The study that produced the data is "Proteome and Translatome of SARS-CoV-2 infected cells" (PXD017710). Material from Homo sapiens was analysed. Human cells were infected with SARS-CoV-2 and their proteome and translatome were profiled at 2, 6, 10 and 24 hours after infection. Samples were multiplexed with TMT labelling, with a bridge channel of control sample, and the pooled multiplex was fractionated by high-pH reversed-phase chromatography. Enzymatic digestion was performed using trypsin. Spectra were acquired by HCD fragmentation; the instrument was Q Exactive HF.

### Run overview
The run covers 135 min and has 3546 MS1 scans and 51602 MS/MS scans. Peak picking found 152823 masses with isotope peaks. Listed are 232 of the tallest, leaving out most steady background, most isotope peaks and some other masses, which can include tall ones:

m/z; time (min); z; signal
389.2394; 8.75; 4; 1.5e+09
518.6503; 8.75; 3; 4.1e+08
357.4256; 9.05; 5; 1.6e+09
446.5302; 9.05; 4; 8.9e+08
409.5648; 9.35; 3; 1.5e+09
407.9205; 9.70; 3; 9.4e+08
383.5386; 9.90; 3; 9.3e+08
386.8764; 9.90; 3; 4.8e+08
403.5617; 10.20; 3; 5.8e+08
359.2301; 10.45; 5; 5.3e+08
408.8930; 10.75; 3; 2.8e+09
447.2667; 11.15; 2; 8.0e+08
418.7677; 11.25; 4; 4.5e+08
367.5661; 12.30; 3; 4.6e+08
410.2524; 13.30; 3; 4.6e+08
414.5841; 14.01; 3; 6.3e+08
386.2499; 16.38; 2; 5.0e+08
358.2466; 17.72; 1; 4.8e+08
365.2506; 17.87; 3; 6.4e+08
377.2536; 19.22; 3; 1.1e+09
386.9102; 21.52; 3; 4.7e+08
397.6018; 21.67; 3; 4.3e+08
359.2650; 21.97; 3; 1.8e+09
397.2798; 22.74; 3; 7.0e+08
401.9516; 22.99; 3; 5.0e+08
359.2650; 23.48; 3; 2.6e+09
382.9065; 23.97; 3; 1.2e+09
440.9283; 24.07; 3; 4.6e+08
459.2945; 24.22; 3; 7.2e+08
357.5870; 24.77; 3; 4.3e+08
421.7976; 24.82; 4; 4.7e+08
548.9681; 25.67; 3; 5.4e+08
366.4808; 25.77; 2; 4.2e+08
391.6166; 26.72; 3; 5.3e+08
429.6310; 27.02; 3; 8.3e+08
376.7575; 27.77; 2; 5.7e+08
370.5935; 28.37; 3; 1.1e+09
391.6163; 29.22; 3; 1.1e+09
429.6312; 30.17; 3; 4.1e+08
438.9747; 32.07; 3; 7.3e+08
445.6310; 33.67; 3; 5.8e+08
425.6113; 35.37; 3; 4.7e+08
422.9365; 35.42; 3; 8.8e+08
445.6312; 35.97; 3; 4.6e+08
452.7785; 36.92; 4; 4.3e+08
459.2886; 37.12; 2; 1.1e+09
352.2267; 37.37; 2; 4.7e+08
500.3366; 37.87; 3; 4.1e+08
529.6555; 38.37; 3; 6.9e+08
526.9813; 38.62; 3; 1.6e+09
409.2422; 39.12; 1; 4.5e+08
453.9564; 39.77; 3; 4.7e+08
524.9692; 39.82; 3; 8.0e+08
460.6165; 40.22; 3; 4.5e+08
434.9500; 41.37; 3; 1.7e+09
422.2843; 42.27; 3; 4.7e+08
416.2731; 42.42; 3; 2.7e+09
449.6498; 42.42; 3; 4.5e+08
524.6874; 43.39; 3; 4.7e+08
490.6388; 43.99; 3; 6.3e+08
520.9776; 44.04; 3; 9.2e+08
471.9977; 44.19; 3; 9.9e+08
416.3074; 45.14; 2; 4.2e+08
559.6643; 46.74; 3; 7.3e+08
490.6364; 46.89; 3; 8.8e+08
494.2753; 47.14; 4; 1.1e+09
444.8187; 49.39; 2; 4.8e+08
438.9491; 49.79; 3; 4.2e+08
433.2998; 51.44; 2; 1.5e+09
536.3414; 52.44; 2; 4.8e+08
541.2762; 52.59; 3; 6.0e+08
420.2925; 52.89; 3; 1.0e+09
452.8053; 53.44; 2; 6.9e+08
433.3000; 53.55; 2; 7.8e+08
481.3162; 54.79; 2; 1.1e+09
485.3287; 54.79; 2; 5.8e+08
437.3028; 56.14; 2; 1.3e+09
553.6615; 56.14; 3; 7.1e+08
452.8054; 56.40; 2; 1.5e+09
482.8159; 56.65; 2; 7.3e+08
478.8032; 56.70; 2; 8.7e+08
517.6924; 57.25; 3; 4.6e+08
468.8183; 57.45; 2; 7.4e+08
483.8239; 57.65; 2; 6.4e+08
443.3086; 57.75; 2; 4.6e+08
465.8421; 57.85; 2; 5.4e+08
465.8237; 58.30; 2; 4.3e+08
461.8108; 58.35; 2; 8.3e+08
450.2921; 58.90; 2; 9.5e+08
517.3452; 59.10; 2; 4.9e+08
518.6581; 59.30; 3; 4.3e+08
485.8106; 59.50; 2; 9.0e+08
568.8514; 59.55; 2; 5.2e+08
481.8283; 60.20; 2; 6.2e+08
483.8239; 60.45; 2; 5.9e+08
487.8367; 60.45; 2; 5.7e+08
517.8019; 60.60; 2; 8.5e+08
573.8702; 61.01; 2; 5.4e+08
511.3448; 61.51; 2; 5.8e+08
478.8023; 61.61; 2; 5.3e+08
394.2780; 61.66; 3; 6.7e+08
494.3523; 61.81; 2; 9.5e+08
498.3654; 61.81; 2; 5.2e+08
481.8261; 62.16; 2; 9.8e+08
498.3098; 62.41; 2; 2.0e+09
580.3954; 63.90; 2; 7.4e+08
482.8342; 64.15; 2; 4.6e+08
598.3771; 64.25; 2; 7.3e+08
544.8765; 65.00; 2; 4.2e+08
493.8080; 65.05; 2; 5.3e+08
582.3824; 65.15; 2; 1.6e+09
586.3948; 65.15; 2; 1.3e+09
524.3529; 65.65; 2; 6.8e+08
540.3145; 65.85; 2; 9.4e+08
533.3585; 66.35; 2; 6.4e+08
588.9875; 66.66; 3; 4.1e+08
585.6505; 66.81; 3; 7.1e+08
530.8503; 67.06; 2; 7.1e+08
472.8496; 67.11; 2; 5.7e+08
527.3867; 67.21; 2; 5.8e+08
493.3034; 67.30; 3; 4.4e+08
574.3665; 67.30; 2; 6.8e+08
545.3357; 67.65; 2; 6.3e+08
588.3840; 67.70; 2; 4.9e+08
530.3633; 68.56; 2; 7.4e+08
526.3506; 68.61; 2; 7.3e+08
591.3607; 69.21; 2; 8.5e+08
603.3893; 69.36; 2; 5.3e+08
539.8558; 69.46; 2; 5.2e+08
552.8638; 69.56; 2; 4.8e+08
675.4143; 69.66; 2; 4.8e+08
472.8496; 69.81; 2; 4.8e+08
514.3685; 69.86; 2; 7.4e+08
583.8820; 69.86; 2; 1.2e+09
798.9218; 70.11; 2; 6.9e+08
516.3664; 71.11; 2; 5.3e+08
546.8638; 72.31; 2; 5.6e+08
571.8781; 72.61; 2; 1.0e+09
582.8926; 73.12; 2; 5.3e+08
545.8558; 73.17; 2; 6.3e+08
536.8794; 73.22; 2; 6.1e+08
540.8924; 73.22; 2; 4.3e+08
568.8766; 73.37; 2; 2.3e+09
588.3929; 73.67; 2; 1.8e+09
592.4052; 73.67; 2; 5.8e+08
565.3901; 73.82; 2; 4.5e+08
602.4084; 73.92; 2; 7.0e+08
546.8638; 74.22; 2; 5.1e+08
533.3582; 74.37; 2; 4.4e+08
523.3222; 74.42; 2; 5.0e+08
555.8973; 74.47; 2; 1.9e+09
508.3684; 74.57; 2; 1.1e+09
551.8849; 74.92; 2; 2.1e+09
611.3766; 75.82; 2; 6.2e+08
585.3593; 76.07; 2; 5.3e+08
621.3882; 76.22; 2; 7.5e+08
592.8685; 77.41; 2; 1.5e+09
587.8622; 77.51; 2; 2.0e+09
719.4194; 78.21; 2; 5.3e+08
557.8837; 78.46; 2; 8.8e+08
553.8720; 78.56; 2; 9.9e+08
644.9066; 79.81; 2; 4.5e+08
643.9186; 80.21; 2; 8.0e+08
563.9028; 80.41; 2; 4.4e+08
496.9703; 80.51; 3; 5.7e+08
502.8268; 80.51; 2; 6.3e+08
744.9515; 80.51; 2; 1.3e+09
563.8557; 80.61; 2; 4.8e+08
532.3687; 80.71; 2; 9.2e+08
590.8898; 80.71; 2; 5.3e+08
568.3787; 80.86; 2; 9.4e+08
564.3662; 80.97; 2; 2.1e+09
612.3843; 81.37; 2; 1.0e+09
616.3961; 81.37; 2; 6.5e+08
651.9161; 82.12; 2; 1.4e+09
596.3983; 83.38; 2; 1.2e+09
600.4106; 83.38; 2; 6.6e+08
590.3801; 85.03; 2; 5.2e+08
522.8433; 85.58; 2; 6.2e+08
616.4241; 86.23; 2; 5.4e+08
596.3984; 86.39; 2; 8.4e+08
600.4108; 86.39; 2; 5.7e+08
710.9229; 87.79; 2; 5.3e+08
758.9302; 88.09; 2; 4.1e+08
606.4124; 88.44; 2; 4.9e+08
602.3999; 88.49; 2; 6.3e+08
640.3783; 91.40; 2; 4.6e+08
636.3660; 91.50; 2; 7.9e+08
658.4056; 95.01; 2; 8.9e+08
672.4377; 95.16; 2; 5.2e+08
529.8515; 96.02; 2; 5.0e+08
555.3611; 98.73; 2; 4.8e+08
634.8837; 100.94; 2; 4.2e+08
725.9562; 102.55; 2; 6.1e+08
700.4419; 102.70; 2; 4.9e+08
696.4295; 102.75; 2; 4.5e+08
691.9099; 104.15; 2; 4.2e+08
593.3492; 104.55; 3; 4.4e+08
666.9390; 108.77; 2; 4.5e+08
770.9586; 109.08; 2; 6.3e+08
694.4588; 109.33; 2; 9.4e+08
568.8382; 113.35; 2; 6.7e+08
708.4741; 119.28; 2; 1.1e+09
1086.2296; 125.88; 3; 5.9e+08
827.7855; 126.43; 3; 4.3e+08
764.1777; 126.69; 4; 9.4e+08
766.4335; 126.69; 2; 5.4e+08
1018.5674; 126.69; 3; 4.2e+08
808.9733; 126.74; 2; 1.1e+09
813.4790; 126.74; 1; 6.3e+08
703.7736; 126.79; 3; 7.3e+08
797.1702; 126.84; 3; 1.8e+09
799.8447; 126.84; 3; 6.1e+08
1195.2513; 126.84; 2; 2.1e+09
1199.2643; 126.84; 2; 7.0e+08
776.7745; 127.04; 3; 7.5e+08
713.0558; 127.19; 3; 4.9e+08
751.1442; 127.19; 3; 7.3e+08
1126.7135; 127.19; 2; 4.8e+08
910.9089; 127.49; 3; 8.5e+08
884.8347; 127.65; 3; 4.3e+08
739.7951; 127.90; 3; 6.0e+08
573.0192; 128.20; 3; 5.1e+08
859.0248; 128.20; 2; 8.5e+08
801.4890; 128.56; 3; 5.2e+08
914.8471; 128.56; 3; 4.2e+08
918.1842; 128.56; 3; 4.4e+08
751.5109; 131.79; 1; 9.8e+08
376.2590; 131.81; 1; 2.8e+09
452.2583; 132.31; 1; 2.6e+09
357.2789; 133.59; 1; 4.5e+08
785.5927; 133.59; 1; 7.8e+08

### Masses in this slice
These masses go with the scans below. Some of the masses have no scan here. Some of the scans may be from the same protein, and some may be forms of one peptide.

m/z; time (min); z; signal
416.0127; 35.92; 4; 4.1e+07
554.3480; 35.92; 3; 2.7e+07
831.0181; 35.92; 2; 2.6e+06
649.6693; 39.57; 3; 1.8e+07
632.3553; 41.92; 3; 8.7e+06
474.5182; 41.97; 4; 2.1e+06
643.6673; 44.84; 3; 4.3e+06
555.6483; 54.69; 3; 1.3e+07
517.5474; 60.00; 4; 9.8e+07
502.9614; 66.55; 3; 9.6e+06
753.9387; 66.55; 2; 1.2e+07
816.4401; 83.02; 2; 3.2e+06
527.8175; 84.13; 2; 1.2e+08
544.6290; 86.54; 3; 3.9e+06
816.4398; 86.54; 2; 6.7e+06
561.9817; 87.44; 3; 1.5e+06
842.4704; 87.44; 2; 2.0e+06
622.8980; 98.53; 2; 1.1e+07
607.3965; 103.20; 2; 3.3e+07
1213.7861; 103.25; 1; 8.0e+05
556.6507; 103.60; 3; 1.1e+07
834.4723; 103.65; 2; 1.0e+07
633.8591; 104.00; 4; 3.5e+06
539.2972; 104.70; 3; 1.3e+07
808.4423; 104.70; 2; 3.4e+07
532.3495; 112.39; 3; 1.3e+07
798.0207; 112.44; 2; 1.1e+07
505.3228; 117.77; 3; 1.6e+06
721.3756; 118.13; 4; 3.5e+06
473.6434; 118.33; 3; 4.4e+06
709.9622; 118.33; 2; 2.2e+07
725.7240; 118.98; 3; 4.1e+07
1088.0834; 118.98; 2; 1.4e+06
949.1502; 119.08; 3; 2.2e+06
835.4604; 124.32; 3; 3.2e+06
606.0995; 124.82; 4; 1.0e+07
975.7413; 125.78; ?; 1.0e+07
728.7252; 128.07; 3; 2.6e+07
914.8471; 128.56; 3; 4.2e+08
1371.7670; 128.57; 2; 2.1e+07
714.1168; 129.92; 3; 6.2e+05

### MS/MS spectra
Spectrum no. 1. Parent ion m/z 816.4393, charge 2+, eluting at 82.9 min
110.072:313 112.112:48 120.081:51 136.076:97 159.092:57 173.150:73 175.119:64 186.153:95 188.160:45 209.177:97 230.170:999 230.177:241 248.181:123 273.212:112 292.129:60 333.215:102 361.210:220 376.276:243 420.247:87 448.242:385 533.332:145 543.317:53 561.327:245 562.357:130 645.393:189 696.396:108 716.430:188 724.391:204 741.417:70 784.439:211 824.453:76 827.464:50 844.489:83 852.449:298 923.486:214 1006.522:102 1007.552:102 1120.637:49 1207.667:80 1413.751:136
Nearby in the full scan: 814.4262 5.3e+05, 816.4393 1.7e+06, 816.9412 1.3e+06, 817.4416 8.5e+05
Best candidate: [TMT6plex]-MSIYQAM[Oxidation]WK[TMT6plex], probability 0.99
Annotation: Y immonium at 136.076, W immonium at 159.092, cleaved tag at 230.170, a1 at 333.215, b1 at 361.210, y1 at 376.276, a2 at 420.247, b2 at 448.242, a3 at 533.332, b3-H2O at 543.317, b3 at 561.327, y2 at 562.357, y3-CH4SO at 645.393, a4 at 696.396, y4-CH4SO at 716.430, b4 at 724.391, prec-CH4SO²⁺ at 784.439, a5 at 824.453, y5-CH4SO at 844.489, b5 at 852.449, b6 at 923.486, b7-CH4SO at 1006.522, y6-CH4SO at 1007.552, y7-CH4SO at 1120.637, y8-CH4SO at 1207.667

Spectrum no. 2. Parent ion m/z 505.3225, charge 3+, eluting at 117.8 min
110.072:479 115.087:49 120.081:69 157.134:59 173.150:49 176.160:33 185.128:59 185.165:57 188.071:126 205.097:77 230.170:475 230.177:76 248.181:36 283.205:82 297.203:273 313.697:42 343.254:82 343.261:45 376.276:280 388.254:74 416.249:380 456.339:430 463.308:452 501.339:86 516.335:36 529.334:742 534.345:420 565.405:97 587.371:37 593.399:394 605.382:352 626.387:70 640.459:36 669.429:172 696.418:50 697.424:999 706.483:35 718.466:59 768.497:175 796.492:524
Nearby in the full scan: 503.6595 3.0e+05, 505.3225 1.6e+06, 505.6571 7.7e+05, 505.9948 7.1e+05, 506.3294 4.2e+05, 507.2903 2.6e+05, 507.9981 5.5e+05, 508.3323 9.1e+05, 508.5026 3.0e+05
Best candidate: [TMT6plex]-WLPAVIAASK[TMT6plex], probability 0.99
Annotation: internal IA-CO at 157.134, internal IA at 185.128, cleaved tag at 230.170, y1 at 376.276, a1 at 388.254, b1 at 416.249, y2 at 463.308, a2 at 501.339, y3-H2O at 516.335, b2 at 529.334, y3 at 534.345, y4-H2O at 587.371, y4 at 605.382, b3 at 626.387, a4 at 669.429, b4 at 697.424, y5 at 718.466, a5 at 768.497, b5 at 796.492

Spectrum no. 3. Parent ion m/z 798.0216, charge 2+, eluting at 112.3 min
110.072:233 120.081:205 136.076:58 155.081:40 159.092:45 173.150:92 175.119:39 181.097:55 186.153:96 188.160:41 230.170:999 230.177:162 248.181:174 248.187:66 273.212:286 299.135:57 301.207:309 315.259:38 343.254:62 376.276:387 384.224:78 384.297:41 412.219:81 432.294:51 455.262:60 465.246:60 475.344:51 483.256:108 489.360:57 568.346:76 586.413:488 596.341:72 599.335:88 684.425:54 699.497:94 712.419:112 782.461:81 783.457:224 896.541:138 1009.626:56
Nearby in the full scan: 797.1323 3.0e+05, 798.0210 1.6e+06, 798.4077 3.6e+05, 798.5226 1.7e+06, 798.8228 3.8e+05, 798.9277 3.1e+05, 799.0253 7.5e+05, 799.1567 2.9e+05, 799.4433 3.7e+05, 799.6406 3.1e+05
Best candidate: [TMT6plex]-APGSGLALLPLK[TMT6plex], probability 0.99
Annotation: internal PG at 155.081, cleaved tag at 230.170, a1 at 273.212, internal PGSG at 299.135, b1 at 301.207, y1 at 376.276, internal PGSGL at 412.219, internal PGSGLA at 483.256, y2 at 489.360, y3 at 586.413, b5 at 599.335, a6 at 684.425, y4 at 699.497, b6 at 712.419, b7 at 783.457, b8 at 896.541, b9 at 1009.626

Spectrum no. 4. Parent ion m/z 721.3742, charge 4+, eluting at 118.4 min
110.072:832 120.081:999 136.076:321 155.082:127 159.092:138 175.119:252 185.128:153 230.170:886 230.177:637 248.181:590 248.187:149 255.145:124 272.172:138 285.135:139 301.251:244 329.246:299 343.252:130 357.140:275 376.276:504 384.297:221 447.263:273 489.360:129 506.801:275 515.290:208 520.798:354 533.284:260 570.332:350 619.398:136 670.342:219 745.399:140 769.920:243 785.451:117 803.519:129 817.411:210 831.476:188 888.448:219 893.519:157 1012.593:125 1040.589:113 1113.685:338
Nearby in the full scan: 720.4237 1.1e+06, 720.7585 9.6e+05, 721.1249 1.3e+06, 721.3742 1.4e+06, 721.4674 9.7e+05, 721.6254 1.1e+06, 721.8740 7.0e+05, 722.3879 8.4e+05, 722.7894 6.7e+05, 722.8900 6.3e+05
Best candidate: [TMT6plex]-RFFVNFVVGQDPGSDVAFHFNPR at M+1, probability 0.90
Annotation: H immonium at 110.072, F immonium at 120.081, internal PG at 155.082, y1 at 175.119, cleaved tag at 230.170, y2-NH3 at 255.145, y2 at 272.172, internal FH at 285.135, internal DPGS at 357.140, b5²⁺ at 447.263, b6²⁺ at 520.798, y4 at 533.284, b7²⁺ at 570.332, y5 at 670.342, b11²⁺ at 769.920, y6 at 817.411, y7 at 888.448, b5 at 893.519, a6 at 1012.593, b6 at 1040.589

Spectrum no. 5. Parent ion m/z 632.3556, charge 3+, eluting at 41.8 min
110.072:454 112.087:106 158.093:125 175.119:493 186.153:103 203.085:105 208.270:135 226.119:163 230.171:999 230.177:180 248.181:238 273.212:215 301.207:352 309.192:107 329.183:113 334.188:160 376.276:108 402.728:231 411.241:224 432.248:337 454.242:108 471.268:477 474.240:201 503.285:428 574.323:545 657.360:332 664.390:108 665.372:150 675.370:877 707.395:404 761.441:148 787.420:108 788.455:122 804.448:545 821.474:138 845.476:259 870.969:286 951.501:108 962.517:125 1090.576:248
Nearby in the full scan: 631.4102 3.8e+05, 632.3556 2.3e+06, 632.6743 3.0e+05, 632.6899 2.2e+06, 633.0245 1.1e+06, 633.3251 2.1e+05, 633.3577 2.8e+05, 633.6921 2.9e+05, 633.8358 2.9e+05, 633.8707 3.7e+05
Best candidate: [TMT6plex]-AMAATLGAGTPPRPQAR, probability 0.99
Annotation: R-NH3 immonium at 112.087, y1-NH3 at 158.093, y1 at 175.119, internal MA at 203.085, internal PQ at 226.119, cleaved tag at 230.171, a1 at 273.212, b1 at 301.207, y7-NH3²⁺ at 402.728, y7²⁺ at 411.241, b2 at 432.248, y4-NH3 at 454.242, y4 at 471.268, b3 at 503.285, b4 at 574.323, b5-H2O at 657.360, b5 at 675.370, y6-NH3 at 707.395, b6 at 788.455, y7-NH3 at 804.448, y7 at 821.474, b7 at 845.476, y9-NH3 at 962.517, y11-NH3 at 1090.576

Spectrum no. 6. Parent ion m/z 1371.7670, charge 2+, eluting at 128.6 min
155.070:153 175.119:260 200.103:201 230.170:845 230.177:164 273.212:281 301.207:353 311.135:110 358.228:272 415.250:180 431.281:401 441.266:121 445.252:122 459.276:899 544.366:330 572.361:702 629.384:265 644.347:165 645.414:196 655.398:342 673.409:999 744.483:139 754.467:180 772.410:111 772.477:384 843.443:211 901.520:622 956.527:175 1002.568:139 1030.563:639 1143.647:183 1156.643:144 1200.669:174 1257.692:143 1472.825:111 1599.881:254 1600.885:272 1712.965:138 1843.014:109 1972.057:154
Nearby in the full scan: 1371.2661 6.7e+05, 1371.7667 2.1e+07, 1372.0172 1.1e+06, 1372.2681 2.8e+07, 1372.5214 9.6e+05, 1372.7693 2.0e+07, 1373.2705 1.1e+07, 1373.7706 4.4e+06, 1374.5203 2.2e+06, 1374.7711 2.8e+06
Best candidate: [TMT6plex]-AGTLTVEELGATLTSLLAQAQAQAR, probability 0.99
Annotation: y1 at 175.119, internal AQ at 200.103, cleaved tag at 230.170, a1 at 273.212, b1 at 301.207, b2 at 358.228, a3 at 431.281, b3-H2O at 441.266, y4 at 445.252, b3 at 459.276, a4 at 544.366, b4 at 572.361, y6 at 644.347, a5 at 645.414, b5-H2O at 655.398, b5 at 673.409, a6 at 744.483, b6-H2O at 754.467, y7 at 772.410, b6 at 772.477, y8 at 843.443, b7 at 901.520, y9 at 956.527, a8 at 1002.568, b8 at 1030.563, b9 at 1143.647, y11 at 1156.643, b10 at 1200.669, y12 at 1257.692, y16 at 1599.881, y16 13C at 1600.885, y17 at 1712.965

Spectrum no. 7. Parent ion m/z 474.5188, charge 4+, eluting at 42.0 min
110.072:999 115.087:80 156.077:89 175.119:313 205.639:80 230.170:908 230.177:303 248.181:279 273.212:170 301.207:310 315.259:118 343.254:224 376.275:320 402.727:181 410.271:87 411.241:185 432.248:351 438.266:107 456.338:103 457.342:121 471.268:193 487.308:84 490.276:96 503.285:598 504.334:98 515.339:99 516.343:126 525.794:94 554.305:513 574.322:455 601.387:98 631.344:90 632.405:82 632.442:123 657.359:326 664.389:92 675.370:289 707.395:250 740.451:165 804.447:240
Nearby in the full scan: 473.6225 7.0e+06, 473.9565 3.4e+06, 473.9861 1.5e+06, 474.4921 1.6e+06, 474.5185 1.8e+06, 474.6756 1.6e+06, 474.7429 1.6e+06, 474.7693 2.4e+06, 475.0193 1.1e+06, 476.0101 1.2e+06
Same neutral mass as scan 5, in a different charge state and at about the same time. The peaks in common include that scan's b1, b2, b3, b4, b5, y1, y4 and y7²⁺.
Best candidate: [TMT6plex]-AMAATLGAGTPPRPQAR, probability 0.99
Annotation: y1 at 175.119, cleaved tag at 230.170, a1 at 273.212, b1 at 301.207, y7-NH3²⁺ at 402.727, y7²⁺ at 411.241, b2 at 432.248, y4 at 471.268, y9²⁺ at 490.276, b3 at 503.285, y10²⁺ at 525.794, y11²⁺ at 554.305, b4 at 574.322, b5-H2O at 657.359, b5 at 675.370, y6-NH3 at 707.395, y7-NH3 at 804.447

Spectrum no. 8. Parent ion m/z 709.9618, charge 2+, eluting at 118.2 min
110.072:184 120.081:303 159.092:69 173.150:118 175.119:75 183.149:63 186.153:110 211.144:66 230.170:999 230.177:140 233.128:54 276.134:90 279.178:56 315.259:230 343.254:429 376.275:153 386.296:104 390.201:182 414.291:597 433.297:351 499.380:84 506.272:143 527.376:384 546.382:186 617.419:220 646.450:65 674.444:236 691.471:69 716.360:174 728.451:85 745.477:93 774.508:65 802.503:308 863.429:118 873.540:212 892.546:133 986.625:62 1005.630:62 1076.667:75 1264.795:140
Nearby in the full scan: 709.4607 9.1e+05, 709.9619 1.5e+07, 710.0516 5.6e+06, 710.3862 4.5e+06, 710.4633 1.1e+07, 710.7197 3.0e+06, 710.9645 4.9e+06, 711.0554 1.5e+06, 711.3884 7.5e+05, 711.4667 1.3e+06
Best candidate: [TMT6plex]-LALFQAIGK[TMT6plex], probability 0.99
Annotation: F immonium at 120.081, cleaved tag at 230.170, internal FQ at 276.134, a1 at 315.259, b1 at 343.254, y1 at 376.275, a2 at 386.296, b2 at 414.291, y2 at 433.297, a3 at 499.380, b3 at 527.376, y3 at 546.382, y4 at 617.419, a4 at 646.450, b4 at 674.444, y5-NH3 at 728.451, y5 at 745.477, a5 at 774.508, b5 at 802.503, b6 at 873.540, y6 at 892.546, b7 at 986.625, y7 at 1005.630, y8 at 1076.667

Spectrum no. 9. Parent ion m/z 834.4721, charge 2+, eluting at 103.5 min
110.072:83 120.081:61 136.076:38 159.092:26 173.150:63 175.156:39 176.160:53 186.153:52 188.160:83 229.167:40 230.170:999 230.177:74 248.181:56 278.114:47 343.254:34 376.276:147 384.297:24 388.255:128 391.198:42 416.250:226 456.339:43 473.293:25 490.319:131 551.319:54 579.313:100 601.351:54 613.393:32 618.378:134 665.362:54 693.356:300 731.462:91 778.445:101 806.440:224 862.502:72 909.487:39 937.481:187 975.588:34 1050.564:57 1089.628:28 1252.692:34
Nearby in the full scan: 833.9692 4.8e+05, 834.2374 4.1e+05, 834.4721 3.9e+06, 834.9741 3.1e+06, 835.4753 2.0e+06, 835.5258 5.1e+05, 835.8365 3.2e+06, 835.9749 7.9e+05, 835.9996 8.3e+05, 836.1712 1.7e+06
Best candidate: [TMT6plex]-WYNLMIQNK[TMT6plex], probability 0.99
Annotation: Y immonium at 136.076, W immonium at 159.092, cleaved tag at 230.170, internal YN at 278.114, y1 at 376.276, a1 at 388.255, internal YNL at 391.198, b1 at 416.250, y2-NH3 at 473.293, y2 at 490.319, a2 at 551.319, b2 at 579.313, y3-NH3 at 601.351, y3 at 618.378, a3 at 665.362, b3 at 693.356, y4 at 731.462, a4 at 778.445, b4 at 806.440, y5 at 862.502, a5 at 909.487, b5 at 937.481, y6 at 975.588, b6 at 1050.564, y7 at 1089.628, y8 at 1252.692

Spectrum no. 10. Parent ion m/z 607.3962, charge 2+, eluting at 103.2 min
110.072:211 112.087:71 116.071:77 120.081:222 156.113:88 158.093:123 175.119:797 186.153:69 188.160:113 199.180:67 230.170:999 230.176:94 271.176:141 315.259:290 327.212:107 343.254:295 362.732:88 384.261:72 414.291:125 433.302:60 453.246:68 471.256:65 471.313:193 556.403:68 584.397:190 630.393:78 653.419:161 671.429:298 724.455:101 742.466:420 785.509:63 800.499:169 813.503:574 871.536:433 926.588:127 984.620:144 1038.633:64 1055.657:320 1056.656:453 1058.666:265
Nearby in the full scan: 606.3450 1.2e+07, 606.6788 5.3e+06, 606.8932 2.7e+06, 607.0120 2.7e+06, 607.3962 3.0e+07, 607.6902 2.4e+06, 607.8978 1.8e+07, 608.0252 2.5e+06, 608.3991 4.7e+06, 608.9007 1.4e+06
Best candidate: [TMT6plex]-LAGLSAALLR, probability 0.99
Annotation: R-NH3 immonium at 112.087, y1-NH3 at 158.093, y1 at 175.119, cleaved tag at 230.170, y2-NH3 at 271.176, a1 at 315.259, b1 at 343.254, y3-NH3 at 384.261, b2 at 414.291, b3 at 471.313, a4 at 556.403, b4 at 584.397, y6 at 630.393, b5-H2O at 653.419, b5 at 671.429, b6-H2O at 724.455, b6 at 742.466, a7 at 785.509, y8 at 800.499, b7 at 813.503, y9 at 871.536, b8 at 926.588

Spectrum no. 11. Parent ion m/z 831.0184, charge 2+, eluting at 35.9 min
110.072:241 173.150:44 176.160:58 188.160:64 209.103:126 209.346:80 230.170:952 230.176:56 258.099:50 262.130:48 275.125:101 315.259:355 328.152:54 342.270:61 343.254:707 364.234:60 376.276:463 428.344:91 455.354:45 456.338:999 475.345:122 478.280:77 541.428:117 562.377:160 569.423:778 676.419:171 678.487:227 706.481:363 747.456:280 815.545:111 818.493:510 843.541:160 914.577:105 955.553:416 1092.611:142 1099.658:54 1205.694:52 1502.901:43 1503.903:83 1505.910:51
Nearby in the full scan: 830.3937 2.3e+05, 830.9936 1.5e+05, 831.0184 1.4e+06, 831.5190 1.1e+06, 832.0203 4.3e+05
Best candidate: [TMT6plex]-ILLHHAANSVK[TMT6plex], probability 0.99
Annotation: H immonium at 110.072, internal HA at 209.103, cleaved tag at 230.170, internal HH at 275.125, a1 at 315.259, b1 at 343.254, internal LLH at 364.234, y1 at 376.276, a2 at 428.344, b2 at 456.338, y2 at 475.345, y7²⁺ at 478.280, a3 at 541.428, y3 at 562.377, b3 at 569.423, y4 at 676.419, a4 at 678.487, b4 at 706.481, y5 at 747.456, a5 at 815.545, y6 at 818.493, b5 at 843.541, b6 at 914.577, y7 at 955.553, y8 at 1092.611, b8 at 1099.658, y9 at 1205.694

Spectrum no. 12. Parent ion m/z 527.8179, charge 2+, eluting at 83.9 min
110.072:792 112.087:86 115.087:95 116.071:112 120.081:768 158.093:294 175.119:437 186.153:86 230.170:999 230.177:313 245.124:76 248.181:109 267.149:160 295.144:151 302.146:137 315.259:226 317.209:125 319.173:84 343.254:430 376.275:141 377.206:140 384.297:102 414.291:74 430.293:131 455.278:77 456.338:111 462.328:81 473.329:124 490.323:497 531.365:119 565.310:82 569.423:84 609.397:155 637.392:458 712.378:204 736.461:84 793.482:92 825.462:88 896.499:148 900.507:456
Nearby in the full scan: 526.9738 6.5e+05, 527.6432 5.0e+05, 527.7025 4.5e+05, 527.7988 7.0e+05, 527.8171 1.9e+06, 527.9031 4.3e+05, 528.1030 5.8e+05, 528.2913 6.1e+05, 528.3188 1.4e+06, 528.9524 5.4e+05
Best candidate: [TMT6plex]-LFFVGSR, probability 0.99
Annotation: R-NH3 immonium at 112.087, F immonium at 120.081, y1-NH3 at 158.093, y1 at 175.119, cleaved tag at 230.170, y2-NH3 at 245.124, internal FF-CO at 267.149, internal FF at 295.144, y3-NH3 at 302.146, a1 at 315.259, y3 at 319.173, b1 at 343.254, a2 at 462.328, b2 at 490.323, y5 at 565.310, a3 at 609.397, b3 at 637.392, y6 at 712.378, b4 at 736.461, b5 at 793.482

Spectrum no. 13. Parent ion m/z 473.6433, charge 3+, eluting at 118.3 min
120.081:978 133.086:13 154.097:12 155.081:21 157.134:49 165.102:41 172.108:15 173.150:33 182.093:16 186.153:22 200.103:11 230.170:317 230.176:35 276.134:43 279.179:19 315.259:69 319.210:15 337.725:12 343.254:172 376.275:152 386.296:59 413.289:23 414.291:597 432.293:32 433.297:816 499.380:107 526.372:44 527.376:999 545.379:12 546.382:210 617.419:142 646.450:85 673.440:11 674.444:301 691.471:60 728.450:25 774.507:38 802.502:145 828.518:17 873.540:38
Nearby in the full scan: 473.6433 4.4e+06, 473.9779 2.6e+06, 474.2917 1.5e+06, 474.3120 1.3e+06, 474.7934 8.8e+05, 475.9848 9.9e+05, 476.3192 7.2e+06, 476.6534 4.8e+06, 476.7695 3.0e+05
The same neutral mass as scan 8, in a different charge state and at about the same time. The peaks in common include scan 8's b3, b4, b5, b6, y1, y2, y3 and y4.
Best candidate: [TMT6plex]-LALFQAIGK[TMT6plex], probability 0.99
Annotation: F immonium at 120.081, internal QA-CO at 172.108, internal QA at 200.103, cleaved tag at 230.170, internal FQ at 276.134, a1 at 315.259, b1 at 343.254, y1 at 376.275, a2 at 386.296, b2 at 414.291, y2 at 433.297, a3 at 499.380, b3 at 527.376, y3 at 546.382, y4 at 617.419, a4 at 646.450, b4 at 674.444, y5-NH3 at 728.450, a5 at 774.507, b5 at 802.502, b6 at 873.540

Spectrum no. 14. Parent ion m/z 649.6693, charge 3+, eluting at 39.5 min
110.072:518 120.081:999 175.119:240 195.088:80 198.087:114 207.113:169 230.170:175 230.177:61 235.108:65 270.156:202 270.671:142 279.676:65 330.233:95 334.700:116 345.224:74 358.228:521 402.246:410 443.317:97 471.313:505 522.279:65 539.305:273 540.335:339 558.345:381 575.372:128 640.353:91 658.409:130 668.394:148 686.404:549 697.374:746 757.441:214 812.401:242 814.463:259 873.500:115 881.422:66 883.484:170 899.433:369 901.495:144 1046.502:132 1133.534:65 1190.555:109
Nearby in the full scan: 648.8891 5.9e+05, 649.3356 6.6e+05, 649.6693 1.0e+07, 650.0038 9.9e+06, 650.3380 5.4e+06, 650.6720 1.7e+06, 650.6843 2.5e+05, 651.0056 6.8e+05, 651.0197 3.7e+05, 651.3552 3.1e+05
Best candidate: [TMT6plex]-QLSQAGSFSDGTHGGLR, probability 0.99
Annotation: H immonium at 110.072, F immonium at 120.081, y1 at 175.119, internal HG at 195.088, internal SF-CO at 207.113, cleaved tag at 230.170, internal SF at 235.108, y5²⁺ at 270.156, a1 at 330.233, y3 at 345.224, b1 at 358.228, y4 at 402.246, a2 at 443.317, b2 at 471.313, y5-NH3 at 522.279, y5 at 539.305, b3-H2O at 540.335, b3 at 558.345, y6 at 640.353, a4 at 658.409, b4-H2O at 668.394, b4 at 686.404, y7 at 697.374, b5 at 757.441, y8 at 812.401, b6 at 814.463, a7 at 873.500, y9-H2O at 881.422, b7-H2O at 883.484, y9 at 899.433, b7 at 901.495, y10 at 1046.502, y11 at 1133.534, y12 at 1190.555

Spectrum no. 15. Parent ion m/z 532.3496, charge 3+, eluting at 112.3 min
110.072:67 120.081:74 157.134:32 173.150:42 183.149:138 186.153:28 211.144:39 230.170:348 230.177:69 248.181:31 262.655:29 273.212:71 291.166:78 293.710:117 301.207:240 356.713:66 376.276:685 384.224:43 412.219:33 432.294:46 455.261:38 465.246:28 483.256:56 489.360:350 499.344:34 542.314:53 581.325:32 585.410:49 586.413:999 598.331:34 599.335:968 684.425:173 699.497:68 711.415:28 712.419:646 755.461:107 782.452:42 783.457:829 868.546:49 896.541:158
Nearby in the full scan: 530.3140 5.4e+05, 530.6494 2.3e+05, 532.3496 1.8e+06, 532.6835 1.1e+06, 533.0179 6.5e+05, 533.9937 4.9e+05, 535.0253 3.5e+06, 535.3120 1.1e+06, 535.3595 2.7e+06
Same neutral mass as scan 3, in a different charge state and at about the same time. Recurring here: that scan's b5, b6, b7, b8, y1, y2, y3 and y4.
Best candidate: [TMT6plex]-APGSGLALLPLK[TMT6plex], probability 0.99
Annotation: internal LP-CO at 183.149, internal LP at 211.144, cleaved tag at 230.170, a1 at 273.212, y3²⁺ at 293.710, b1 at 301.207, y1 at 376.276, internal PGSGL at 412.219, internal PGSGLA at 483.256, y2 at 489.360, b4 at 542.314, b5-H2O at 581.325, y3 at 586.413, b5 at 599.335, a6 at 684.425, y4 at 699.497, b6 at 712.419, a7 at 755.461, b7 at 783.457, a8 at 868.546, b8 at 896.541

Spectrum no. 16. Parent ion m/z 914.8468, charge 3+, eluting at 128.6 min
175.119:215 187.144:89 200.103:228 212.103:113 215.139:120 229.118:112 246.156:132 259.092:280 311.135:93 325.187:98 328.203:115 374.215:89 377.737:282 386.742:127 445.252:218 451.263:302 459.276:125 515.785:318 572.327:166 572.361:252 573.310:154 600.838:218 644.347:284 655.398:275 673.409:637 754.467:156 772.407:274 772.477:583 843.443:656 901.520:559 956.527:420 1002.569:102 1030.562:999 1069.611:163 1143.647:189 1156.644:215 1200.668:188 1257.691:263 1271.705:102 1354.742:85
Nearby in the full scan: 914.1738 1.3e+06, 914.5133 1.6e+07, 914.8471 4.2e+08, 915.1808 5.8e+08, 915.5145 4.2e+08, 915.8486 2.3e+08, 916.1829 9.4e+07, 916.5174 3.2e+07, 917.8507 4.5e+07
The same neutral mass as scan 6, at another charge and at about the same time. The peaks in common include that scan's y1, y4, y6, y7, y8, y9, y11 and y12.
Best candidate: [TMT6plex]-AGTLTVEELGATLTSLLAQAQAQAR, probability 0.99
Annotation: y1 at 175.119, internal TL-CO at 187.144, internal AQ at 200.103, internal TL at 215.139, internal VE at 229.118, y2 at 246.156, internal EE at 259.092, y3 at 374.215, y4 at 445.252, b3 at 459.276, b4 at 572.361, y5 at 573.310, y6 at 644.347, b5-H2O at 655.398, b5 at 673.409, b6-H2O at 754.467, y7 at 772.407, b6 at 772.477, y8 at 843.443, b7 at 901.520, y9 at 956.527, a8 at 1002.569, b8 at 1030.562, y10 at 1069.611, b9 at 1143.647, y11 at 1156.644, b10 at 1200.668, y12 at 1257.691, b11 at 1271.705, b12-H2O at 1354.742

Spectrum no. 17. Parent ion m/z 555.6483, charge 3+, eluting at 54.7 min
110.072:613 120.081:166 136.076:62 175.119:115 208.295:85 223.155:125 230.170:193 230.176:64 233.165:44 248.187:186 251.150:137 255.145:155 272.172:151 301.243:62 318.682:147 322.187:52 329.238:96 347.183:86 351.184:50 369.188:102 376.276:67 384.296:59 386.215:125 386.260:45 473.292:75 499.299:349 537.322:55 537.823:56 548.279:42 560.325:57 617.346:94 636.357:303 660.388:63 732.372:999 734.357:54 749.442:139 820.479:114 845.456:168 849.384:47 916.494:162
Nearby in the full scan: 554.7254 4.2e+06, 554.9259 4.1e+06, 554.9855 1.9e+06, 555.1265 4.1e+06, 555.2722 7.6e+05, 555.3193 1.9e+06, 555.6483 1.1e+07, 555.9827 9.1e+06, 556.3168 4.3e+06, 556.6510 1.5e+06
Best candidate: [TMT6plex]-VGSSGDIALHINPR, probability 0.99
Annotation: H immonium at 110.072, y1 at 175.119, internal LH-CO at 223.155, cleaved tag at 230.170, internal LH at 251.150, y2-NH3 at 255.145, y2 at 272.172, a1 at 301.243, y5²⁺ at 318.682, internal ALH at 322.187, b1 at 329.238, y3-NH3 at 369.188, y3 at 386.215, b2 at 386.260, b3 at 473.292, y4 at 499.299, b4 at 560.325, b5 at 617.346, y5 at 636.357, b6 at 732.372, y6 at 749.442, y7 at 820.479, b7 at 845.456, b8 at 916.494

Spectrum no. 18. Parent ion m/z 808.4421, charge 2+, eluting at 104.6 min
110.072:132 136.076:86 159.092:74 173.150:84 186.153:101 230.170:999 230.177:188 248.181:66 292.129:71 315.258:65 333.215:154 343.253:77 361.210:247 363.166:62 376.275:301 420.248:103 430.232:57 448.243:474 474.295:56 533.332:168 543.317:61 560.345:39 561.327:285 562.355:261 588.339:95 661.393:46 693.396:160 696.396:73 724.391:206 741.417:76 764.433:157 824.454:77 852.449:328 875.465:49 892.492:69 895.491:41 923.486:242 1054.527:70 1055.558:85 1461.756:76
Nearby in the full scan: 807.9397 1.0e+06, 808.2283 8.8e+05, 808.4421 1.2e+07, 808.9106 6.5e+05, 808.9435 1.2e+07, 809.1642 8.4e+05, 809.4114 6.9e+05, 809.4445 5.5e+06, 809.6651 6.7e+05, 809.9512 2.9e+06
Compared with scan 1, this peptide measures about 15.99 Da lighter. Recurring here: scan 1's b1, b2, b3, b4, b5, b6, y1 and y2.
Best candidate: [TMT6plex]-MSIYQAMWK[TMT6plex], probability 0.99
Annotation: Y immonium at 136.076, W immonium at 159.092, cleaved tag at 230.170, internal YQ at 292.129, a1 at 333.215, b1 at 361.210, internal YQA at 363.166, y1 at 376.275, a2 at 420.248, b2-H2O at 430.232, b2 at 448.243, a3 at 533.332, b3-H2O at 543.317, b3 at 561.327, y2 at 562.355, y3 at 693.396, a4 at 696.396, b4 at 724.391, y4 at 764.433, a5 at 824.454, b5 at 852.449, y5-NH3 at 875.465, y5 at 892.492, a6 at 895.491, b6 at 923.486, b7 at 1054.527, y6 at 1055.558

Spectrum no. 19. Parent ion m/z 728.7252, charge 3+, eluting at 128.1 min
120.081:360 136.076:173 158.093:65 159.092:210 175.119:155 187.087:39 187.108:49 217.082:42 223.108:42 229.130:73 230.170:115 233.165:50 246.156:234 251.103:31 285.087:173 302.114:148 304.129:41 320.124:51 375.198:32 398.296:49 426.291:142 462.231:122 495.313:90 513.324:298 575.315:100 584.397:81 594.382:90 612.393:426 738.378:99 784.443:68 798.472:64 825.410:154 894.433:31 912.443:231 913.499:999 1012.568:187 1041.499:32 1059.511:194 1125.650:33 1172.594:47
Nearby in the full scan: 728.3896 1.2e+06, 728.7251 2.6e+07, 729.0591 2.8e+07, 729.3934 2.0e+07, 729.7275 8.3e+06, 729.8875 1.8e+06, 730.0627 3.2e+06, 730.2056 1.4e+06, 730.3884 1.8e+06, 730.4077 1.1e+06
Best candidate: [TMT6plex]-PVSVWDVLFSSYLSEAR, probability 0.99
Annotation: F immonium at 120.081, Y immonium at 136.076, y1-NH3 at 158.093, W immonium at 159.092, y1 at 175.119, internal VS at 187.108, internal SE at 217.082, y4-NH3²⁺ at 223.108, y2-NH3 at 229.130, cleaved tag at 230.170, y2 at 246.156, internal SY at 251.103, internal WD at 302.114, y3 at 375.198, a2 at 398.296, b2 at 426.291, y4 at 462.231, b3-H2O at 495.313, b3 at 513.324, y5 at 575.315, a4 at 584.397, b4-H2O at 594.382, b4 at 612.393, y6 at 738.378, b5 at 798.472, y7 at 825.410, y8-H2O at 894.433, y8 at 912.443, b6 at 913.499, b7 at 1012.568, y9-H2O at 1041.499, y9 at 1059.511, b8 at 1125.650, y10 at 1172.594

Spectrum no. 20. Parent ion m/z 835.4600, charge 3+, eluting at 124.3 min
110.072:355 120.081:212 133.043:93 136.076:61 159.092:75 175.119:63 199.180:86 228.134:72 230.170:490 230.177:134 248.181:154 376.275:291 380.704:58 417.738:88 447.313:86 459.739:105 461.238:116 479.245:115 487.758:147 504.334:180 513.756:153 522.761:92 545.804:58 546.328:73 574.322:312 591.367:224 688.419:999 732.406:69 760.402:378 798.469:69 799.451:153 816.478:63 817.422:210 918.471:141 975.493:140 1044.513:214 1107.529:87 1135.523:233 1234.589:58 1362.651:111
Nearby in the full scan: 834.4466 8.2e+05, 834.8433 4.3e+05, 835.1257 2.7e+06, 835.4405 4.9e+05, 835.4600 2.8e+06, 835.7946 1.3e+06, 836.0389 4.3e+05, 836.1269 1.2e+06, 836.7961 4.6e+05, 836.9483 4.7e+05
Best candidate: [TMT6plex]-AC[Carbamidomethyl]LWGTGC[Carbamidomethyl]VAGVLLQPSGAK[TMT6plex] at M+1, probability 0.99
Annotation: C(cam) immonium at 133.043, W immonium at 159.092, internal VAG at 228.134, cleaved tag at 230.170, y1 at 376.275, y2 at 447.313, b2 at 461.238, y3 at 504.334, a3 at 546.328, b3 at 574.322, y4 at 591.367, y5 at 688.419, a4 at 732.406, b4 at 760.402, y6-H2O at 798.469, y6-NH3 at 799.451, y6 at 816.478, b5 at 817.422, b6 at 918.471, b7 at 975.493, a8 at 1107.529, b8 at 1135.523, b9 at 1234.589, b11 at 1362.651

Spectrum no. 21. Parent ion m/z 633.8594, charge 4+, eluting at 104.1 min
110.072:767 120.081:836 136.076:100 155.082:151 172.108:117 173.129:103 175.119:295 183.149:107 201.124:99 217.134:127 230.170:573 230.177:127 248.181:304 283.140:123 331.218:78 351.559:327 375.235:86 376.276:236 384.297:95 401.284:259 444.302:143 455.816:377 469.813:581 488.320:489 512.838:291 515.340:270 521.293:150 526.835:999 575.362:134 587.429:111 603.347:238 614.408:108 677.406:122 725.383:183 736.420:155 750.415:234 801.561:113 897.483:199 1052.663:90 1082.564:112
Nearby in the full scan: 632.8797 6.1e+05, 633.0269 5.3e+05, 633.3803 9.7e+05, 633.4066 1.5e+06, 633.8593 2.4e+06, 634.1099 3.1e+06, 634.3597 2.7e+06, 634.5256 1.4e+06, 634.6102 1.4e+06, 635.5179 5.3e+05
Best candidate: [TMT6plex]-K[TMT6plex]ITHNPFGPGQFFDLSIR, probability 0.99
Annotation: H immonium at 110.072, F immonium at 120.081, internal GP at 155.082, internal LS-CO at 173.129, y1 at 175.119, internal LS at 201.124, cleaved tag at 230.170, internal PGQ at 283.140, b5³⁺ at 351.559, y3 at 375.235, b3²⁺ at 401.284, b4²⁺ at 469.813, y4 at 488.320, b5²⁺ at 526.835, b6²⁺ at 575.362, b1 at 587.429, y5 at 603.347, b8²⁺ at 677.406, y6 at 750.415, b3 at 801.561, y7 at 897.483, b5 at 1052.663, y9 at 1082.564

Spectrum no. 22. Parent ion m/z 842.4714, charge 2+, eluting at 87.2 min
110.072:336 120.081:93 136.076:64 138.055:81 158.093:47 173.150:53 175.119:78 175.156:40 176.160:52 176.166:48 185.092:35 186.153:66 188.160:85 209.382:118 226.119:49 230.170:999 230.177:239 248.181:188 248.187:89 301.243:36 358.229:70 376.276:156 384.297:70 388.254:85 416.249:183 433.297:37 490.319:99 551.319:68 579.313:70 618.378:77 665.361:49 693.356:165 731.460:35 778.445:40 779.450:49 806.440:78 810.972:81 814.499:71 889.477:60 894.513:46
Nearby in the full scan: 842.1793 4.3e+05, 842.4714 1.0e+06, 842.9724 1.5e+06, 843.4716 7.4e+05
Compared with scan 9, the neutral mass is about 16.00 Da heavier. The peaks in common include scan 9's b1, b2, b3, b4, y1, y2, y3 and y4.
Best candidate: [TMT6plex]-WYNLM[Oxidation]IQNK[TMT6plex], probability 0.99
Annotation: Y immonium at 136.076, cleaved tag at 230.170, y1 at 376.276, a1 at 388.254, b1 at 416.249, y2 at 490.319, a2 at 551.319, b2 at 579.313, y3 at 618.378, a3 at 665.361, b3 at 693.356, y4 at 731.460, a4 at 778.445, b4 at 806.440, y5-CH4SO at 814.499, b5-CH4SO at 889.477

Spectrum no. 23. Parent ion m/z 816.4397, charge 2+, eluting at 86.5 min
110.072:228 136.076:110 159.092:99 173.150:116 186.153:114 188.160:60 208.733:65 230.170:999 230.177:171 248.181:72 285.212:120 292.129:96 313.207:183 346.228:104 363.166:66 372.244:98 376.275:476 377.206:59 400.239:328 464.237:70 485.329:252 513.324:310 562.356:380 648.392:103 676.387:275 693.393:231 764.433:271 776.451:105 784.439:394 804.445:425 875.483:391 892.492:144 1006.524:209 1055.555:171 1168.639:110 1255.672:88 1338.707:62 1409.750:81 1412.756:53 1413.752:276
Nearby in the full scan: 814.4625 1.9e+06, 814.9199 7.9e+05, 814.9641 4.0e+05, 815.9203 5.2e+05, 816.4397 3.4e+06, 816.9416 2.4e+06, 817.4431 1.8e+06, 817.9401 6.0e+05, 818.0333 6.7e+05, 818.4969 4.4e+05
Relative to scan 18, this peptide measures about 16.00 Da heavier. Recurring here: scan 18's y1, y2, y3, y4, y5 and y6. Shifted by that mass: that scan's b1 to 377.206, b2 to 464.237.
Best candidate: [TMT6plex]-M[Oxidation]SIYQAMWK[TMT6plex], probability 0.99
Annotation: Y immonium at 136.076, W immonium at 159.092, cleaved tag at 230.170, internal YQA at 363.166, y1 at 376.275, b1 at 377.206, b2-CH4SO at 400.239, b2 at 464.237, b3-CH4SO at 513.324, y2 at 562.356, b4-CH4SO at 676.387, y3 at 693.393, y4 at 764.433, prec-CH4SO²⁺ at 784.439, b5-CH4SO at 804.445, b6-CH4SO at 875.483, y5 at 892.492, b7-CH4SO at 1006.524, y6 at 1055.555, y7 at 1168.639, y8 at 1255.672

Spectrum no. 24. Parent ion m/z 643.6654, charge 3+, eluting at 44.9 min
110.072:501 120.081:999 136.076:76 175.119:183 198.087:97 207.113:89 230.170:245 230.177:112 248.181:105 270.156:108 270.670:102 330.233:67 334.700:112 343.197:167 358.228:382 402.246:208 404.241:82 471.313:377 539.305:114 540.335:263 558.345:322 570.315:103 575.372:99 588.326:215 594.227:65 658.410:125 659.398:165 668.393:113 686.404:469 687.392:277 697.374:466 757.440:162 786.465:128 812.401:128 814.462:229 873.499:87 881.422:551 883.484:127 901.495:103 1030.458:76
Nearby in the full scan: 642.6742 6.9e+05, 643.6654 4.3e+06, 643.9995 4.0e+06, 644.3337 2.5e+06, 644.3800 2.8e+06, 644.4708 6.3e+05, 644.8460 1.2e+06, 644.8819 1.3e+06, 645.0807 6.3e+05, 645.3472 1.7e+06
Against scan 14, the neutral mass is about 18.01 Da lighter. Recurring here: scan 14's b6, b7, y1, y4, y5, y5²⁺, y7 and y8. Shifted by that mass: that scan's y9 to 881.422.
Best candidate: [TMT6plex]-QLSQAGSFS[Dehydrated]DGTHGGLR, probability 0.90
Annotation: H immonium at 110.072, F immonium at 120.081, y1 at 175.119, cleaved tag at 230.170, y5²⁺ at 270.156, a1 at 330.233, b1 at 358.228, y4 at 402.246, b2 at 471.313, y5 at 539.305, b3-H2O at 540.335, b3 at 558.345, a4 at 658.410, b4-H2O at 668.393, b4 at 686.404, y7 at 697.374, b5 at 757.440, a6 at 786.465, y8 at 812.401, b6 at 814.462, a7 at 873.499, y9 at 881.422, b7-H2O at 883.484, b7 at 901.495

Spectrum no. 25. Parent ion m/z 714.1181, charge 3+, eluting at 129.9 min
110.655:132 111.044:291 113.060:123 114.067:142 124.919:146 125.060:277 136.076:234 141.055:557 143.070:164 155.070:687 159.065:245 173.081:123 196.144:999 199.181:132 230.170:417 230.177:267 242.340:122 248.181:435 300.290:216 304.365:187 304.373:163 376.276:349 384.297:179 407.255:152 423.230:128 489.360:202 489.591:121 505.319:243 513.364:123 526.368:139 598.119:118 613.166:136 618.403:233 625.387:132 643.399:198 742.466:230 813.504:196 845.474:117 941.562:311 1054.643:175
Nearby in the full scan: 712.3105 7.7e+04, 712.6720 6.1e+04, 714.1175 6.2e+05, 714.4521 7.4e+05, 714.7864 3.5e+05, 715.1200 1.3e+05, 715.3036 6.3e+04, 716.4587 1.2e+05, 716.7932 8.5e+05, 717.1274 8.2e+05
Best candidate: [TMT6plex]-ALQTVAQLILELIEK[TMT6plex], probability 0.99
Annotation: cleaved tag at 230.170, y1 at 376.276, y2 at 505.319, y3 at 618.403, b4-H2O at 625.387, b4 at 643.399, b5 at 742.466, b6 at 813.504, b7 at 941.562, b8 at 1054.643

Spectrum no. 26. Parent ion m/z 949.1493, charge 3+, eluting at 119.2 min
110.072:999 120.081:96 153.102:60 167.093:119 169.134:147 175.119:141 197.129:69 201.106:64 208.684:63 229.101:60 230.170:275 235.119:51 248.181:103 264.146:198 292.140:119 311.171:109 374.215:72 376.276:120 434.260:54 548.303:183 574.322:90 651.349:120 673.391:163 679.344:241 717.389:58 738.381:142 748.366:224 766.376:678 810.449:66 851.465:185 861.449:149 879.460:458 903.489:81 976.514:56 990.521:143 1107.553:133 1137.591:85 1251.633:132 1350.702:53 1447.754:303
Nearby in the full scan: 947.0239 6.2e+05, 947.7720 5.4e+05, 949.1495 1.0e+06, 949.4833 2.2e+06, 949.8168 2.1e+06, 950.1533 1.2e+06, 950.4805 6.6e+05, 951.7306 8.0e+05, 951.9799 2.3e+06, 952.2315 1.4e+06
Best candidate: [TMT6plex]-GFNMSIPMPGHPVNFSSVTLEQAR, probability 0.99
Annotation: H immonium at 110.072, F immonium at 120.081, internal PV-CO at 169.134, y1 at 175.119, internal PV at 197.129, internal PM-CO at 201.106, internal PM at 229.101, cleaved tag at 230.170, internal HP at 235.119, internal PGH at 292.140, internal PVN at 311.171, y3 at 374.215, b2 at 434.260, b3 at 548.303, a4 at 651.349, b4 at 679.344, y6 at 717.389, a5 at 738.381, b5 at 766.376, a6 at 851.465, b6-H2O at 861.449, b6 at 879.460, y8 at 903.489, b7 at 976.514, y9 at 990.521, b8 at 1107.553, y10 at 1137.591, y11 at 1251.633, y12 at 1350.702, y13 at 1447.754

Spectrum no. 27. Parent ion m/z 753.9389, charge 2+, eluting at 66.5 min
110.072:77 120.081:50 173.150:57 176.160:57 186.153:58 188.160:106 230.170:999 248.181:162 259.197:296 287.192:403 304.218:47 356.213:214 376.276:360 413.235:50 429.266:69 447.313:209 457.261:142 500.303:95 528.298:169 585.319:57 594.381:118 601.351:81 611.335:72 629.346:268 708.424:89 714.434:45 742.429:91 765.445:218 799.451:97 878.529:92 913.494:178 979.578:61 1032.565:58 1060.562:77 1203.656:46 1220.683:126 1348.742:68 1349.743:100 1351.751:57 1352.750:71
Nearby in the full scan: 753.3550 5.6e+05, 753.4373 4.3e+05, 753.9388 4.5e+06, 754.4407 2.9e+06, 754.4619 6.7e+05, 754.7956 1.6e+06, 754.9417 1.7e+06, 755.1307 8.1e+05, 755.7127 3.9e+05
Best candidate: [TMT6plex]-IQAQENFAK[TMT6plex], probability 0.98
Annotation: F immonium at 120.081, cleaved tag at 230.170, y1 at 376.276, y2 at 447.313, y3 at 594.381, y4 at 708.424, b5 at 799.451, b6 at 913.494, a7 at 1032.565, b7 at 1060.562

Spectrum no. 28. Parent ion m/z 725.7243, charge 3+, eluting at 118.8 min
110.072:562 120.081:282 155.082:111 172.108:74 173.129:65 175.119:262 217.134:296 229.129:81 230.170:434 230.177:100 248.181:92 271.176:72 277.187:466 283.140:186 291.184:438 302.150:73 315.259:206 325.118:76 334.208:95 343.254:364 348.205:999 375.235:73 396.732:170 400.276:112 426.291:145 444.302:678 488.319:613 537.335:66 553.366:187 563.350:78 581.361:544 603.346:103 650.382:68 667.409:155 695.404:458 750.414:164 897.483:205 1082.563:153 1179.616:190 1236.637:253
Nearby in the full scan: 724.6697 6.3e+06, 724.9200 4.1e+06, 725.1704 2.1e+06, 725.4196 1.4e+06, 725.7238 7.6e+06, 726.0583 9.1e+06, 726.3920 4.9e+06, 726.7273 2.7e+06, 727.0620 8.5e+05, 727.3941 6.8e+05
Against scan 21, the neutral mass is about 357.26 Da lighter. Shared peaks include scan 21's y1, y3, y4, y5, y6, y7 and y9. Shifted by that mass, divided by the ion's charge: that scan's b3 to 444.302 (b2 here), b4²⁺ to 291.184 (b3²⁺ here), b5 to 695.404 (b4 here), b5²⁺ to 348.205 (b4²⁺ here), b6²⁺ to 396.732 (b5²⁺ here).
Best candidate: [TMT6plex]-ITHNPFGPGQFFDLSIR, probability 0.99
Annotation: H immonium at 110.072, F immonium at 120.081, internal GP at 155.082, y1 at 175.119, cleaved tag at 230.170, y2-NH3 at 271.176, internal PGQ at 283.140, b3²⁺ at 291.184, internal PFG at 302.150, a1 at 315.259, b1 at 343.254, b4²⁺ at 348.205, y3 at 375.235, b5²⁺ at 396.732, b2-H2O at 426.291, b2 at 444.302, y4 at 488.319, a3 at 553.366, b3-H2O at 563.350, b3 at 581.361, y5 at 603.346, a4 at 667.409, b4 at 695.404, y6 at 750.414, y7 at 897.483, y9 at 1082.563, y10 at 1179.616, y11 at 1236.637

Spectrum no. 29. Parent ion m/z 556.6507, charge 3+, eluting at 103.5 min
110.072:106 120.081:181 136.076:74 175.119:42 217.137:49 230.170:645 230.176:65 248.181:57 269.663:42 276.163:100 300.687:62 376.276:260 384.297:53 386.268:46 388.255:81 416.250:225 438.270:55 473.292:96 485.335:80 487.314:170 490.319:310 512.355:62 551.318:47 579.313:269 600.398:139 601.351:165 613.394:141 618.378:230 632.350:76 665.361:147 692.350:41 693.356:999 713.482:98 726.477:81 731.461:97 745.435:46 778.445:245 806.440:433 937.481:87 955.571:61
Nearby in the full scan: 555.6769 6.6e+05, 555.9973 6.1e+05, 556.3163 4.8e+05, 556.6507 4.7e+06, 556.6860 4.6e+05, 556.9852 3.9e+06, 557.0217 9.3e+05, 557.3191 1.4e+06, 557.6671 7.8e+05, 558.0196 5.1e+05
The same neutral mass as scan 9, in a different charge state and at about the same time. Recurring here: that scan's b2, b3, b4, b5, y1, y2, y3 and y4.
Best candidate: [TMT6plex]-WYNLMIQNK[TMT6plex], probability 0.99
Annotation: Y immonium at 136.076, cleaved tag at 230.170, y1 at 376.276, a1 at 388.255, b1 at 416.250, y2-NH3 at 473.292, y2 at 490.319, a2 at 551.318, b2 at 579.313, y3-NH3 at 601.351, y3 at 618.378, a3 at 665.361, b3 at 693.356, y4 at 731.461, a4 at 778.445, b4 at 806.440, b5 at 937.481

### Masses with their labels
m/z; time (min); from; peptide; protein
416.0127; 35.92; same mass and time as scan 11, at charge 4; [TMT6plex]-ILLHHAANSVK[TMT6plex]; ALDH5A1
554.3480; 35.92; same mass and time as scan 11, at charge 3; [TMT6plex]-ILLHHAANSVK[TMT6plex]; ALDH5A1
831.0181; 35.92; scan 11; [TMT6plex]-ILLHHAANSVK[TMT6plex]; ALDH5A1
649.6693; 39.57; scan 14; [TMT6plex]-QLSQAGSFSDGTHGGLR; EPPK1
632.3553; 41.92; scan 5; [TMT6plex]-AMAATLGAGTPPRPQAR; EPPK1
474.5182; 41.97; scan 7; [TMT6plex]-AMAATLGAGTPPRPQAR; EPPK1
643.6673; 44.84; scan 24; [TMT6plex]-QLSQAGSFS[Dehydrated]DGTHGGLR; EPPK1
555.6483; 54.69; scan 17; [TMT6plex]-VGSSGDIALHINPR; LGALS4
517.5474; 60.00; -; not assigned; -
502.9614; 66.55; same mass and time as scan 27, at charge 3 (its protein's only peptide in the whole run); [TMT6plex]-IQAQENFAK[TMT6plex]; C3orf22 (rests on one peptide)
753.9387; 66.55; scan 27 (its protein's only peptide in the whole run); [TMT6plex]-IQAQENFAK[TMT6plex]; C3orf22 (rests on one peptide)
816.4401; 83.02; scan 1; [TMT6plex]-MSIYQAM[Oxidation]WK[TMT6plex]; EPPK1
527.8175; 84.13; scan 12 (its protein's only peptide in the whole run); [TMT6plex]-LFFVGSR; SLC7A6 (or a close relative) (rests on one peptide)
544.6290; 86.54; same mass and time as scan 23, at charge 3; [TMT6plex]-M[Oxidation]SIYQAMWK[TMT6plex]; EPPK1
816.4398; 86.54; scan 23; [TMT6plex]-M[Oxidation]SIYQAMWK[TMT6plex]; EPPK1
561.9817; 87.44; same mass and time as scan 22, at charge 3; [TMT6plex]-WYNLM[Oxidation]IQNK[TMT6plex]; ALDH5A1
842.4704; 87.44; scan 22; [TMT6plex]-WYNLM[Oxidation]IQNK[TMT6plex]; ALDH5A1
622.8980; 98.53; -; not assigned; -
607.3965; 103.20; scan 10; [TMT6plex]-LAGLSAALLR; ALDH5A1
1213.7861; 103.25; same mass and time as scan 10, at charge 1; [TMT6plex]-LAGLSAALLR; ALDH5A1
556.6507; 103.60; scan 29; [TMT6plex]-WYNLMIQNK[TMT6plex]; ALDH5A1
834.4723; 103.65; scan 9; [TMT6plex]-WYNLMIQNK[TMT6plex]; ALDH5A1
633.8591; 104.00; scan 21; [TMT6plex]-K[TMT6plex]ITHNPFGPGQFFDLSIR; LGALS4
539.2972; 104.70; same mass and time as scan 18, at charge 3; [TMT6plex]-MSIYQAMWK[TMT6plex]; EPPK1
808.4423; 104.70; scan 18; [TMT6plex]-MSIYQAMWK[TMT6plex]; EPPK1
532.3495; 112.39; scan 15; [TMT6plex]-APGSGLALLPLK[TMT6plex]; EPPK1
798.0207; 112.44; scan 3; [TMT6plex]-APGSGLALLPLK[TMT6plex]; EPPK1
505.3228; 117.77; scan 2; [TMT6plex]-WLPAVIAASK[TMT6plex]; ATG7
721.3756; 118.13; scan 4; [TMT6plex]-RFFVNFVVGQDPGSDVAFHFNPR at M+1; LGALS4
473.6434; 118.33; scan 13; [TMT6plex]-LALFQAIGK[TMT6plex]; EPPK1
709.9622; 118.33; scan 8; [TMT6plex]-LALFQAIGK[TMT6plex]; EPPK1
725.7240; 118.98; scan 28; [TMT6plex]-ITHNPFGPGQFFDLSIR; LGALS4
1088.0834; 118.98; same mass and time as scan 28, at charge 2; [TMT6plex]-ITHNPFGPGQFFDLSIR; LGALS4
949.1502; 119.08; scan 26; [TMT6plex]-GFNMSIPMPGHPVNFSSVTLEQAR; ATG7
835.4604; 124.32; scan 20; [TMT6plex]-AC[Carbamidomethyl]LWGTGC[Carbamidomethyl]VAGVLLQPSGAK[TMT6plex] at M+1; EPPK1
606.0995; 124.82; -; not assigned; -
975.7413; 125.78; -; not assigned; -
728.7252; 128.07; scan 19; [TMT6plex]-PVSVWDVLFSSYLSEAR; EPPK1
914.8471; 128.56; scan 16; [TMT6plex]-AGTLTVEELGATLTSLLAQAQAQAR; EPPK1
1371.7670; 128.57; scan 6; [TMT6plex]-AGTLTVEELGATLTSLLAQAQAQAR; EPPK1
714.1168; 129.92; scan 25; [TMT6plex]-ALQTVAQLILELIEK[TMT6plex]; EPPK1

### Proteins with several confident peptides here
- Scans 1, 3, 5, 6, 7, 8, 13, 14, 15, 16, 18, 19, 20, 23, 24 and 25: 9 peptides of Epiplakin (EPPK1, P58107). These scans cover residues 25-41, 131-139, 221-232, 431-447, 1240-1259, 2150-2164, 2243-2251, 2477-2501 and 2656-2672 of its 5088 residues.
- Scans 2 and 26: 2 peptides of Ubiquitin-like modifier-activating enzyme ATG7 (ATG7, O95352). These scans cover residues 432-455 and 482-491 of its 703 residues.
- Scans 4, 17, 21 and 28: 4 peptides of Galectin-4 (LGALS4, P56470). These scans cover residues 45-67, 227-240 and 262-279 of its 323 residues.
- Scans 9, 10, 11, 22 and 29: 3 peptides of Succinate-semialdehyde dehydrogenase, mitochondrial (ALDH5A1, P51649). These scans cover residues 51-60, 127-135 and 291-301 of its 535 residues.